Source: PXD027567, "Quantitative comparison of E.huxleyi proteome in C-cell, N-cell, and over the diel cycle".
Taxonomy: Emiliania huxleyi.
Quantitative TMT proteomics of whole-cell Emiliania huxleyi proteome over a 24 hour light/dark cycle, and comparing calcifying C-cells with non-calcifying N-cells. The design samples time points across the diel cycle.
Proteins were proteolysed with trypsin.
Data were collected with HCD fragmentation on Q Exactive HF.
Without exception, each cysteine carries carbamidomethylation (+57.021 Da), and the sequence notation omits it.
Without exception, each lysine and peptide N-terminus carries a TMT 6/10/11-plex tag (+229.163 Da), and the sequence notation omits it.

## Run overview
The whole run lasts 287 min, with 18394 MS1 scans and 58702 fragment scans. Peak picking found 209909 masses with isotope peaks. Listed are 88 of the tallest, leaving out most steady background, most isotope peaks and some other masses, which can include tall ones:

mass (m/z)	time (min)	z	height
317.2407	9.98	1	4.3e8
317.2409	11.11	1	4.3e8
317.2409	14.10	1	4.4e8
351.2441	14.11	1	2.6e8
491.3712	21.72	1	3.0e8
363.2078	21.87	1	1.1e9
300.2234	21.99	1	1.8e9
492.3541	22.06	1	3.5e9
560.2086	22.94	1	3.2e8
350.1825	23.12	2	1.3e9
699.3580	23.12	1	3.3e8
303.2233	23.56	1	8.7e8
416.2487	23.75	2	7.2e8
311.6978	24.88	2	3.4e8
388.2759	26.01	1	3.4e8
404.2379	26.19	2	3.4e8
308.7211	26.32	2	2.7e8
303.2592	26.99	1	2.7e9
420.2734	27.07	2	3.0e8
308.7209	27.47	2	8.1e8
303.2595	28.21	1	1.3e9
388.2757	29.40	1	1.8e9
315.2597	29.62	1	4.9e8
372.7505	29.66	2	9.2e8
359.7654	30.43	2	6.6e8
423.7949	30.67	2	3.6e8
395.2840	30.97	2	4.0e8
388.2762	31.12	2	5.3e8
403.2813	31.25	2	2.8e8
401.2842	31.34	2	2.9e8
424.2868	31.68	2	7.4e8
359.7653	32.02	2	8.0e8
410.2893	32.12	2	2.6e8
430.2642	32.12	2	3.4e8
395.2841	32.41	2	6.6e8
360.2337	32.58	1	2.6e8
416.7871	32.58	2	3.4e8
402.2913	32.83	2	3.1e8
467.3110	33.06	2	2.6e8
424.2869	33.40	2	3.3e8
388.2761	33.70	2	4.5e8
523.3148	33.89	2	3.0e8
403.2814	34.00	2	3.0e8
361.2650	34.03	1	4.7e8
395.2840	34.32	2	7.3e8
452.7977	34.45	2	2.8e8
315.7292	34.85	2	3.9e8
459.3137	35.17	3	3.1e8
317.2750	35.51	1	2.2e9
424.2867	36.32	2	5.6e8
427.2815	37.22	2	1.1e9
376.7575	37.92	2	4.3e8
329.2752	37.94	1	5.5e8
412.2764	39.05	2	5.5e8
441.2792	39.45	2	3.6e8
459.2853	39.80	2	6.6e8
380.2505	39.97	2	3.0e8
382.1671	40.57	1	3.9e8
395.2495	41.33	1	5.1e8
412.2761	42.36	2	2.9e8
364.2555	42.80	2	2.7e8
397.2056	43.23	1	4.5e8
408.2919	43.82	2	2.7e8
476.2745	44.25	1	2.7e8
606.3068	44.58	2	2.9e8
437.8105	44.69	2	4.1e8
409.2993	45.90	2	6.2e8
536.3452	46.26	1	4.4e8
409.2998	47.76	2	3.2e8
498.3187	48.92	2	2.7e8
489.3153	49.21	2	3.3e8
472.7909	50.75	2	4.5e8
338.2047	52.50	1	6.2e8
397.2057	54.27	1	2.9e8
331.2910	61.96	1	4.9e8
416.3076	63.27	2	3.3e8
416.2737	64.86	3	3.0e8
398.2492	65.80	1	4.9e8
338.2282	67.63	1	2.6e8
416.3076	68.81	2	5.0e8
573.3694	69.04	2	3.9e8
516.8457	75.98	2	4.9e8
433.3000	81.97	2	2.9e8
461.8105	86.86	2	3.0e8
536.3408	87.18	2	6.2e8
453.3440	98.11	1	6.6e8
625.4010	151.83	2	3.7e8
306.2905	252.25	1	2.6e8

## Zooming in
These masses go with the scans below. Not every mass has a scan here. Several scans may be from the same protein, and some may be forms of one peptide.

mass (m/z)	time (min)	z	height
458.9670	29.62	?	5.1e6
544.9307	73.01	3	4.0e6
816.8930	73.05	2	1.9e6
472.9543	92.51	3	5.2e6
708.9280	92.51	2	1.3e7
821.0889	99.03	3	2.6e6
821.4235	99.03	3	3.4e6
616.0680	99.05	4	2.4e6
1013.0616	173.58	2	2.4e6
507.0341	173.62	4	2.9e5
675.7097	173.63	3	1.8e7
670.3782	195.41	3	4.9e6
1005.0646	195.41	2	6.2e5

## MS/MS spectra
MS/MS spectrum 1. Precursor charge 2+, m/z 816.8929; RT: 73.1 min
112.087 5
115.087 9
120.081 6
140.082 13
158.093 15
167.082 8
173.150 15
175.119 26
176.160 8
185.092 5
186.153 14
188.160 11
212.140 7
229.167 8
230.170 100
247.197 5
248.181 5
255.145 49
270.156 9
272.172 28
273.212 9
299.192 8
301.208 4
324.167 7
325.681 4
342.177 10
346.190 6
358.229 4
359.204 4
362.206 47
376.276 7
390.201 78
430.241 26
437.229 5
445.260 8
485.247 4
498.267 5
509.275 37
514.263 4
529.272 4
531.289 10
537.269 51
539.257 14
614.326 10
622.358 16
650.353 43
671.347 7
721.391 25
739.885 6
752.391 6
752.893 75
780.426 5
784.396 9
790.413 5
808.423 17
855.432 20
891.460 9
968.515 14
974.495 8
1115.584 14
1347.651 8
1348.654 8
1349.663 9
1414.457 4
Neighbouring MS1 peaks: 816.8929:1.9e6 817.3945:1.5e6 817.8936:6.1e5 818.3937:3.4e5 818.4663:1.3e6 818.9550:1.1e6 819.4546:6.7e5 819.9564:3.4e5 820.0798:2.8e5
Peak annotations:
175.119	y1 +R
272.172	y2 +P
359.204	y3 +S
430.241	y4 +A
531.289	y5 +T
390.201	b1 +C
537.269	b2 +F
650.353	b3 +L
721.391	b4 +A
808.423	b5 +S
158.093	y1-NH3
255.145	y2-NH3
342.177	y3-NH3
514.263	y5-NH3
614.326	y6-CH4SO
790.413	b5-H2O
891.460	b6-CH4SO
362.206	a1
509.275	a2
622.358	a3
780.426	a5
167.082	int SP-H2O
185.092	int SP
112.087	imm R-NH3
120.081	imm F
230.170	tag ion
Rank 1: CFLASM[Oxidation]M[Oxidation]TASPR
Estimated confidence: 0.99
From: a variant or close relative of Tr-type G domain-containing protein (EHUX00137_LOCUS26788, A0A6U8P4X7)

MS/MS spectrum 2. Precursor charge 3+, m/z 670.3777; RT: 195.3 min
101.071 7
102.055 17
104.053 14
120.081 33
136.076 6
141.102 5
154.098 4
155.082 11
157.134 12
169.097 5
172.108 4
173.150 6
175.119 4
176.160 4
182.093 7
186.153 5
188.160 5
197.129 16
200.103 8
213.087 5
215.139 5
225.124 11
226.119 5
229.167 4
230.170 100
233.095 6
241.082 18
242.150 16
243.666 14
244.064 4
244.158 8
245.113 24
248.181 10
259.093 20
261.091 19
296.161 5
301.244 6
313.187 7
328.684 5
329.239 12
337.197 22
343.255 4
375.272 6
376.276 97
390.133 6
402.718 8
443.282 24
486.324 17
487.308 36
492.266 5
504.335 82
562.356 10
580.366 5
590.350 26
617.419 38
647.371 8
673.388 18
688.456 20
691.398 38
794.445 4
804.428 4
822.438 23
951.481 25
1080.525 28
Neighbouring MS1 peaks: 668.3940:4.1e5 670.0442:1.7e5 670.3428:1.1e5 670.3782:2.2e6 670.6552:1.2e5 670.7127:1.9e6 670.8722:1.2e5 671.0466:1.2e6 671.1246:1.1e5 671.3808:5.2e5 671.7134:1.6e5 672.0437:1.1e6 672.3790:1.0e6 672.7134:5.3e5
Peak annotations:
376.276	y1 +K
504.335	y2 +Q
617.419	y3 +I
688.456	y4 +A
329.239	b1 +V
443.282	b2 +N
590.350	b3 +F
691.398	b4 +T
822.438	b5 +M
951.481	b6 +E
1080.525	b7 +E
486.324	y2-H2O
487.308	y2-NH3
244.158	y2-NH3++
673.388	b4-H2O
804.428	b5-H2O
301.244	a1
562.356	a3
794.445	a5
172.108	int QA-CO
200.103	int QA
233.095	int TM
241.082	int EE-H2O
242.150	int LQ
259.093	int EE
261.091	int ME
313.187	int LQA
390.133	int MEE
101.071	imm Q
102.055	imm E
104.053	imm M
120.081	imm F
230.170	tag ion
Rank 1: VNFTMEELQAIQK
Estimated confidence: 0.99
From: Tr-type G domain-containing protein (EHUX00137_LOCUS26788, A0A6U8P4X7)

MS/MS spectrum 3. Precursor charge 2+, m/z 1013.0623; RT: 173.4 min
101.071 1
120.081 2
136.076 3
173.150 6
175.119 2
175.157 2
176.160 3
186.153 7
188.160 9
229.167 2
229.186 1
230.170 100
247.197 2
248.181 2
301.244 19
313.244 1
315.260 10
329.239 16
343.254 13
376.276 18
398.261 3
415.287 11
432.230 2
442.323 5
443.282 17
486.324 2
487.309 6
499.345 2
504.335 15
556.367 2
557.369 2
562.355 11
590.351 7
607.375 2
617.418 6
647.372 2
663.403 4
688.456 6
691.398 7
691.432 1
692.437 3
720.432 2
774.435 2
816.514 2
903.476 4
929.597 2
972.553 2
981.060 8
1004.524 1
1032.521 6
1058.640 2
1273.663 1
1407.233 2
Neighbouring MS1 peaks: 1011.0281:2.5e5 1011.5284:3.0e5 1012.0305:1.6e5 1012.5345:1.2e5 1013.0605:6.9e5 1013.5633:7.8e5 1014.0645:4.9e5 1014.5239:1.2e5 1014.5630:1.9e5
Against scan 2, this peptide measures about 16.00 Da heavier. The peaks in common include scan 2's b1, b2, b3, b4, y1, y2, y3 and y4.
Peak annotations:
376.276	y1 +K
504.335	y2 +Q
617.418	y3 +I
688.456	y4 +A
816.514	y5 +Q
929.597	y6 +L
1058.640	y7 +E
329.239	b1 +V
443.282	b2 +N
590.351	b3 +F
691.398	b4 +T
486.324	y2-H2O
487.309	y2-NH3
774.435	b5-CH4SO
903.476	b6-CH4SO
1032.521	b7-CH4SO
1273.663	b9-CH4SO
301.244	a1
415.287	a2
562.355	a3
663.403	a4
981.060	precursor-CH4SO++
101.071	imm Q
120.081	imm F
230.170	tag ion
Rank 1: VNFTM[Oxidation]EELQAIQK
Estimated confidence: 0.99
From: Tr-type G domain-containing protein (EHUX00137_LOCUS26788, A0A6U8P4X7)

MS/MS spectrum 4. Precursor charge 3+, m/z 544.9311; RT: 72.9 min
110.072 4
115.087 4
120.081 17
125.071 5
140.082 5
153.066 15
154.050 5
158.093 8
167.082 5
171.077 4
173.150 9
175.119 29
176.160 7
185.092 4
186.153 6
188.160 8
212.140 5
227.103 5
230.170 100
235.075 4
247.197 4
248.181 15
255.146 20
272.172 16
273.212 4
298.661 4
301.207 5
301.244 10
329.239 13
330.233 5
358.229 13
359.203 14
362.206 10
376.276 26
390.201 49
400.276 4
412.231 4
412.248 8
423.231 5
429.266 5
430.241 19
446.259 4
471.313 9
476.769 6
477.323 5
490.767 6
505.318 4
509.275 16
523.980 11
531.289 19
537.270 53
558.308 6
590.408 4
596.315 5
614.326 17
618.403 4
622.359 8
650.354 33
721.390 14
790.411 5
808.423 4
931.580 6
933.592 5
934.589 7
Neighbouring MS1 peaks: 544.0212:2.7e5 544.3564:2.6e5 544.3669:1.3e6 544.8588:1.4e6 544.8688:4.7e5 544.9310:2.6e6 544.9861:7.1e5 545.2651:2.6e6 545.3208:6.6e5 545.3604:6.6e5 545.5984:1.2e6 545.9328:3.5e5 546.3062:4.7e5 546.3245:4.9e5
The same neutral mass as scan 1, in a different charge state and at about the same time. Shared peaks include that scan's b3, b4, b5, y1, y2, y3, y4 and y5.
Peak annotations:
175.119	y1 +R
272.172	y2 +P
359.203	y3 +S
430.241	y4 +A
531.289	y5 +T
390.201	b1 +C
537.270	b2 +F
650.354	b3 +L
721.390	b4 +A
808.423	b5 +S
158.093	y1-NH3
255.146	y2-NH3
412.231	y4-H2O
614.326	y6-CH4SO
790.411	b5-H2O
362.206	a1
509.275	a2
622.359	a3
167.082	int SP-H2O
185.092	int SP
235.075	int SM[Oxidation]
120.081	imm F
230.170	tag ion
Rank 1: CFLASM[Oxidation]M[Oxidation]TASPR
Estimated confidence: 0.99
From: a variant or close relative of Tr-type G domain-containing protein (EHUX00137_LOCUS26788, A0A6U8P4X7)

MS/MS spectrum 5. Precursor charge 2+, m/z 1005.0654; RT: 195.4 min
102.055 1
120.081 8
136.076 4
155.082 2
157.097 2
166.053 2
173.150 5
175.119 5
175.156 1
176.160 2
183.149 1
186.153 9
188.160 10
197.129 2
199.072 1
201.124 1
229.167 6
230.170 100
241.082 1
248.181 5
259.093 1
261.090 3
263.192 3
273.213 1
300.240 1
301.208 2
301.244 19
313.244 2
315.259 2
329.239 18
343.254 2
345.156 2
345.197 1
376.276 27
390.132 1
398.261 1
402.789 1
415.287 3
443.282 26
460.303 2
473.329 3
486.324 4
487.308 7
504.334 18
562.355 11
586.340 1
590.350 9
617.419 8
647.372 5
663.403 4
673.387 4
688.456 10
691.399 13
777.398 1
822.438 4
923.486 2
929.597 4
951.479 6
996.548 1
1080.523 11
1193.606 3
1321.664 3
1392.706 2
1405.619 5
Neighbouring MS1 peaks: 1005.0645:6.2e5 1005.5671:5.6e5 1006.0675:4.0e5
The same neutral mass as scan 2, at another charge and at about the same time. Shared peaks include scan 2's b4, b5, b6, b7, y1, y2, y3 and y4.
Peak annotations:
376.276	y1 +K
504.334	y2 +Q
617.419	y3 +I
688.456	y4 +A
929.597	y6 +LQ
329.239	b1 +V
443.282	b2 +N
590.350	b3 +F
691.399	b4 +T
822.438	b5 +M
951.479	b6 +E
1080.523	b7 +E
1193.606	b8 +L
1321.664	b9 +Q
1392.706	b10 +A
486.324	y2-H2O
487.308	y2-NH3
673.387	b4-H2O
301.244	a1
415.287	a2
562.355	a3
663.403	a4
923.486	a6
996.548	precursor-NH3++
241.082	int EE-H2O
259.093	int EE
261.090	int ME
390.132	int MEE
102.055	imm E
120.081	imm F
230.170	tag ion
Rank 1: VNFTMEELQAIQK
Estimated confidence: 0.99
From: Tr-type G domain-containing protein (EHUX00137_LOCUS26788, A0A6U8P4X7)

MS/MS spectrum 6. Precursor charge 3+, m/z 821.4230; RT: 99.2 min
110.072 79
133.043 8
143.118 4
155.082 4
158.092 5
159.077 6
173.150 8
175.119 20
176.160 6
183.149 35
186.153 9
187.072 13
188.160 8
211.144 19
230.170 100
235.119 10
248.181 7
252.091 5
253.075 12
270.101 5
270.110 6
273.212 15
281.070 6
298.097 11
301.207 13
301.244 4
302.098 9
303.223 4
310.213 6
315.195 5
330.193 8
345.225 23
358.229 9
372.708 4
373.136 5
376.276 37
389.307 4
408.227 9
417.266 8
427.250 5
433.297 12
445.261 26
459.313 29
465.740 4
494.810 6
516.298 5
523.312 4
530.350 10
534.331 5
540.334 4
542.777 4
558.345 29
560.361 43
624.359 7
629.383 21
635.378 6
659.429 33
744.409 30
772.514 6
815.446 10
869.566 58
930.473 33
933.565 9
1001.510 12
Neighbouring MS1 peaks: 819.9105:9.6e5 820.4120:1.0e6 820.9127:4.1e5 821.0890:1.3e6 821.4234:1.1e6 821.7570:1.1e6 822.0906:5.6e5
Peak annotations:
376.276	y1 +K
523.312	y2 +M[Oxidation]
624.359	y3 +T
933.565	y6 +PIV
301.207	b1 +A
358.229	b2 +G
445.261	b3 +S
558.345	b4 +I
629.383	b5 +A
744.409	b6 +D
815.446	b7 +A
930.473	b8 +D
1001.510	b9 +A
459.313	y2-CH4SO
560.361	y3-CH4SO
659.429	y4-CH4SO
772.514	y5-CH4SO
869.566	y6-CH4SO
427.250	b3-H2O
540.334	b4-H2O
273.212	a1
417.266	a3
530.350	a4
302.098	int DAD
310.213	int PIV
373.136	int ADAD
110.072	imm H
133.043	imm C(cam)
230.170	tag ion
Rank 1: AGSIADADATECHPIVTM[Oxidation]K via the M+1 peak
Estimated confidence: 0.99
From: a variant or close relative of Tr-type G domain-containing protein (EHUX00137_LOCUS26788, A0A6U8P4X7)

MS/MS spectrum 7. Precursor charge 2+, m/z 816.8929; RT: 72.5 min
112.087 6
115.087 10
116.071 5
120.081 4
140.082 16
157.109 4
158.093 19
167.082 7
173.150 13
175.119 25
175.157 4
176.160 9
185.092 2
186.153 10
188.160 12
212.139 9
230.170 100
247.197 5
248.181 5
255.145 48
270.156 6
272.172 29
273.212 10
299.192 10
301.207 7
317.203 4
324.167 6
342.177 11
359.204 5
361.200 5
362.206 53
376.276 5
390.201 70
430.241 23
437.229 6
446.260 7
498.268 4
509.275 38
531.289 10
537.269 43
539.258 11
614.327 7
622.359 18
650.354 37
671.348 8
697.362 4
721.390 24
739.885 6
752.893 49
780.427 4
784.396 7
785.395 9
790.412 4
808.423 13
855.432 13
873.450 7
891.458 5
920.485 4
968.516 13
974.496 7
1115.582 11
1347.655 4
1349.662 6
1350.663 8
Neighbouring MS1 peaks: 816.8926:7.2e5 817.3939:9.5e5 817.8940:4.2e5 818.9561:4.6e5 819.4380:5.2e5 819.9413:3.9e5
Same precursor as scan 1. Shared peaks include that scan's b3, b4, b5, y1, y2, y3, y4 and y5.
Peak annotations:
175.119	y1 +R
272.172	y2 +P
359.204	y3 +S
430.241	y4 +A
531.289	y5 +T
390.201	b1 +C
537.269	b2 +F
650.354	b3 +L
721.390	b4 +A
808.423	b5 +S
157.109	y1-H2O
158.093	y1-NH3
255.145	y2-NH3
342.177	y3-NH3
614.327	y6-CH4SO
790.412	b5-H2O
891.458	b6-CH4SO
362.206	a1
509.275	a2
622.359	a3
780.427	a5
167.082	int SP-H2O
185.092	int SP
112.087	imm R-NH3
120.081	imm F
230.170	tag ion
Rank 1: CFLASM[Oxidation]M[Oxidation]TASPR
Estimated confidence: 0.99
From: a variant or close relative of Tr-type G domain-containing protein (EHUX00137_LOCUS26788, A0A6U8P4X7)

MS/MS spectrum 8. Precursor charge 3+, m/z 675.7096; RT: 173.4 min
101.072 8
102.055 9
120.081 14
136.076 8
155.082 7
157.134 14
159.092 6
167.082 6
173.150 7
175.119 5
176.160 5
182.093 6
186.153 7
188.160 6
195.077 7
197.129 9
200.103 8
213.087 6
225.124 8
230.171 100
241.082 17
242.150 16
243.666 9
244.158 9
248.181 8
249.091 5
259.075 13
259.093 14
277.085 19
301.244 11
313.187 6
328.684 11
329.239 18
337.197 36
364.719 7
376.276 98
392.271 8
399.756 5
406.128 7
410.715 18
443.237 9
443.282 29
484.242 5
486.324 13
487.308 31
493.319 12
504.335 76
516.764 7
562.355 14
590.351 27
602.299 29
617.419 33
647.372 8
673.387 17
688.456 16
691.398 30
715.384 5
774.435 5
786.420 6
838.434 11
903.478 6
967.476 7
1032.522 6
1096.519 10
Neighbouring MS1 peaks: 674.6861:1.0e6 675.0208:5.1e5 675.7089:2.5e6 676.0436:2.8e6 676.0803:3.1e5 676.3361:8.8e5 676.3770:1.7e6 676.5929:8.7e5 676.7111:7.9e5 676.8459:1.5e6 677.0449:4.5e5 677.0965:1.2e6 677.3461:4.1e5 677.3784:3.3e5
Same neutral mass as scan 3, in a different charge state and at about the same time. The peaks in common include scan 3's b1, b2, b3, b4, y1, y2, y3 and y4.
Peak annotations:
376.276	y1 +K
504.335	y2 +Q
617.419	y3 +I
688.456	y4 +A
329.239	b1 +V
443.282	b2 +N
590.351	b3 +F
691.398	b4 +T
838.434	b5 +M[Oxidation]
967.476	b6 +E
1096.519	b7 +E
486.324	y2-H2O
487.308	y2-NH3
244.158	y2-NH3++
673.387	b4-H2O
774.435	b5-CH4SO
903.478	b6-CH4SO
1032.522	b7-CH4SO
301.244	a1
562.355	a3
200.103	int QA
241.082	int EE-H2O
242.150	int LQ
249.091	int TM[Oxidation]
259.075	int M[Oxidation]E-H2O
259.093	int EE
277.085	int M[Oxidation]E
313.187	int LQA
406.128	int M[Oxidation]EE
101.072	imm Q
102.055	imm E
120.081	imm F
230.171	tag ion
Rank 1: VNFTM[Oxidation]EELQAIQK
Estimated confidence: 0.99
From: Tr-type G domain-containing protein (EHUX00137_LOCUS26788, A0A6U8P4X7)

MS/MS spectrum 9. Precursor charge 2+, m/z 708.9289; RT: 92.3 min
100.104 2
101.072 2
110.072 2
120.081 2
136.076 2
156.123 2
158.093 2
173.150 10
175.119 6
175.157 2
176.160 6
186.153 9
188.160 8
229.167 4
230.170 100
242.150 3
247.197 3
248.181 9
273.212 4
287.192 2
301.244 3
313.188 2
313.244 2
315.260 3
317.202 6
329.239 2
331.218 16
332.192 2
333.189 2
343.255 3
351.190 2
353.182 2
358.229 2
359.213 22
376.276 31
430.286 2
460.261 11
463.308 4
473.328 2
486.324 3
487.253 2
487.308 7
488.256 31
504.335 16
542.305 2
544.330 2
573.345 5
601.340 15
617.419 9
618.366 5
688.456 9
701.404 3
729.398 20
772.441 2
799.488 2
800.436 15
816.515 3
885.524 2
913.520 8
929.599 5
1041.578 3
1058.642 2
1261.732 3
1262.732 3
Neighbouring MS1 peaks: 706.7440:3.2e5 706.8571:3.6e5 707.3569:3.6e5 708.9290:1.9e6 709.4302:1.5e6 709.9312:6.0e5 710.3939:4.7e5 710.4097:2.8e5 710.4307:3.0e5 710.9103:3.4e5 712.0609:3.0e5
Relative to scan 2, this peptide measures about 592.27 Da lighter. Shared peaks include that scan's y1, y2, y3 and y4. Moved by the same mass: scan 2's b6 to 359.213 (b1 here), b7 to 488.256 (b2 here).
Peak annotations:
376.276	y1 +K
504.335	y2 +Q
617.419	y3 +I
688.456	y4 +A
816.515	y5 +Q
929.599	y6 +L
1058.642	y7 +E
359.213	b1 +E
488.256	b2 +E
601.340	b3 +L
729.398	b4 +Q
800.436	b5 +A
913.520	b6 +I
1041.578	b7 +Q
486.324	y2-H2O
487.308	y2-NH3
799.488	y5-NH3
331.218	a1
460.261	a2
573.345	a3
701.404	a4
772.441	a5
885.524	a6
242.150	int LQ
313.188	int LQA
101.072	imm Q
230.170	tag ion
Rank 1: EELQAIQK
Estimated confidence: 0.99
From: Tr-type G domain-containing protein (EHUX00137_LOCUS26788, A0A6U8P4X7)

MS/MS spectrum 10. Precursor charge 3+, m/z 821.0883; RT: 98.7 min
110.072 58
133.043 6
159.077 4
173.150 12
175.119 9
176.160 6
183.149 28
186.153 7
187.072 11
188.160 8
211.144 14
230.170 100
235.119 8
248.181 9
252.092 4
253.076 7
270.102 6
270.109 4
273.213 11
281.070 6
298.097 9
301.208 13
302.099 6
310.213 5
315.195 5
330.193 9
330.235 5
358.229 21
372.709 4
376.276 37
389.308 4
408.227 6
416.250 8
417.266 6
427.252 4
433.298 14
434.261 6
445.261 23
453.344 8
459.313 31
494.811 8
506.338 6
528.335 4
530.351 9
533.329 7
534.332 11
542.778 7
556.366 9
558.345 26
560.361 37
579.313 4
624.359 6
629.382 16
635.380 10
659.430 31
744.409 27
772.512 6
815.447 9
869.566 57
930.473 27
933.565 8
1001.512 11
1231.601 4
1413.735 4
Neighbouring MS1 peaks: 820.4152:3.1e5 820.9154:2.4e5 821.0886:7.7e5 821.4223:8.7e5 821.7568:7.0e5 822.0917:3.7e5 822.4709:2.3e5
Peak annotations:
376.276	y1 +K
624.359	y3 +TM[Oxidation]
933.565	y6 +PIV
301.208	b1 +A
358.229	b2 +G
445.261	b3 +S
558.345	b4 +I
629.382	b5 +A
744.409	b6 +D
815.447	b7 +A
930.473	b8 +D
1001.512	b9 +A
1231.601	b11 +TE
459.313	y2-CH4SO
560.361	y3-CH4SO
659.430	y4-CH4SO
772.512	y5-CH4SO
869.566	y6-CH4SO
427.252	b3-H2O
273.213	a1
330.235	a2
417.266	a3
530.351	a4
302.099	int DAD
310.213	int PIV
110.072	imm H
133.043	imm C(cam)
230.170	tag ion
Rank 1: AGSIADADATECHPIVTM[Oxidation]K
Estimated confidence: 0.99
From: a variant or close relative of Tr-type G domain-containing protein (EHUX00137_LOCUS26788, A0A6U8P4X7)

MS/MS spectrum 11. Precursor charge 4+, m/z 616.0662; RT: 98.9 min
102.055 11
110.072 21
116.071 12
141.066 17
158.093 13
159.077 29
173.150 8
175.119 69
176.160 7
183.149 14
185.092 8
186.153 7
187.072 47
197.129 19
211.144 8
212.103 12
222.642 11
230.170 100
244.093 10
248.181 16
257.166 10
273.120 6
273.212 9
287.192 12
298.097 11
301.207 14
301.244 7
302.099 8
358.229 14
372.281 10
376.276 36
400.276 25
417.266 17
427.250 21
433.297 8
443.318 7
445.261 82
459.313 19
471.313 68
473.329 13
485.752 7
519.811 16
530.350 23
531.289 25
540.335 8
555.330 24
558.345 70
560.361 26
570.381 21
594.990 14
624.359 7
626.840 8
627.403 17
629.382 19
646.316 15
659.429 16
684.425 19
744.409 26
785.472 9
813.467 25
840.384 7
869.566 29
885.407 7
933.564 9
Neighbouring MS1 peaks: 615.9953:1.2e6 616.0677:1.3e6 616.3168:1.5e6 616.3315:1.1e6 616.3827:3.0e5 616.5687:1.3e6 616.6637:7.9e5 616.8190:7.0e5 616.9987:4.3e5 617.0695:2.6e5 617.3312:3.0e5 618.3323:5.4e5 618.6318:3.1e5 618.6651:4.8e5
The same neutral mass as scan 10, in a different charge state and at about the same time. Recurring here: scan 10's b2, b3, b4, b5, b6, y1, y3 and y6.
Peak annotations:
376.276	y1 +K
624.359	y3 +TM[Oxidation]
933.564	y6 +PIV
301.207	b1 +A
358.229	b2 +G
445.261	b3 +S
558.345	b4 +I
629.382	b5 +A
744.409	b6 +D
459.313	y2-CH4SO
560.361	y3-CH4SO
659.429	y4-CH4SO
869.566	y6-CH4SO
427.250	b3-H2O
540.335	b4-H2O
273.212	a1
417.266	a3
530.350	a4
302.099	int DAD
102.055	imm E
110.072	imm H
230.170	tag ion
Rank 1: AGSIADADATECHPIVTM[Oxidation]K
Estimated confidence: 0.99
From: a variant or close relative of Tr-type G domain-containing protein (EHUX00137_LOCUS26788, A0A6U8P4X7)

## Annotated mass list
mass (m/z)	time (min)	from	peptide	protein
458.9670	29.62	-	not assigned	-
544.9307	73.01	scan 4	CFLASM[Oxidation]M[Oxidation]TASPR	a variant or close relative of Tr-type G domain-containing protein (A0A6U8P4X7)
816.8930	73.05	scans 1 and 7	CFLASM[Oxidation]M[Oxidation]TASPR	a variant or close relative of Tr-type G domain-containing protein (A0A6U8P4X7)
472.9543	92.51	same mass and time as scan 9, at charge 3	EELQAIQK	Tr-type G domain-containing protein (A0A6U8P4X7)
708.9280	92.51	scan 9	EELQAIQK	Tr-type G domain-containing protein (A0A6U8P4X7)
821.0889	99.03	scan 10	AGSIADADATECHPIVTM[Oxidation]K	a variant or close relative of Tr-type G domain-containing protein (A0A6U8P4X7)
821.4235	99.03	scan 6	AGSIADADATECHPIVTM[Oxidation]K via the M+1 peak	a variant or close relative of Tr-type G domain-containing protein (A0A6U8P4X7)
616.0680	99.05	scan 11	AGSIADADATECHPIVTM[Oxidation]K	a variant or close relative of Tr-type G domain-containing protein (A0A6U8P4X7)
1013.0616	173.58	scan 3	VNFTM[Oxidation]EELQAIQK	Tr-type G domain-containing protein (A0A6U8P4X7)
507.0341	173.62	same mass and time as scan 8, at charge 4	VNFTM[Oxidation]EELQAIQK	Tr-type G domain-containing protein (A0A6U8P4X7)
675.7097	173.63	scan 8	VNFTM[Oxidation]EELQAIQK	Tr-type G domain-containing protein (A0A6U8P4X7)
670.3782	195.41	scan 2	VNFTMEELQAIQK	Tr-type G domain-containing protein (A0A6U8P4X7)
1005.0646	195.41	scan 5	VNFTMEELQAIQK	Tr-type G domain-containing protein (A0A6U8P4X7)

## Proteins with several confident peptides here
- Scans 1, 2, 3, 4, 5, 6, 7, 8, 9, 10 and 11: 4 peptides of Tr-type G domain-containing protein (EHUX00137_LOCUS26788, A0A6U8P4X7) or of its close relatives.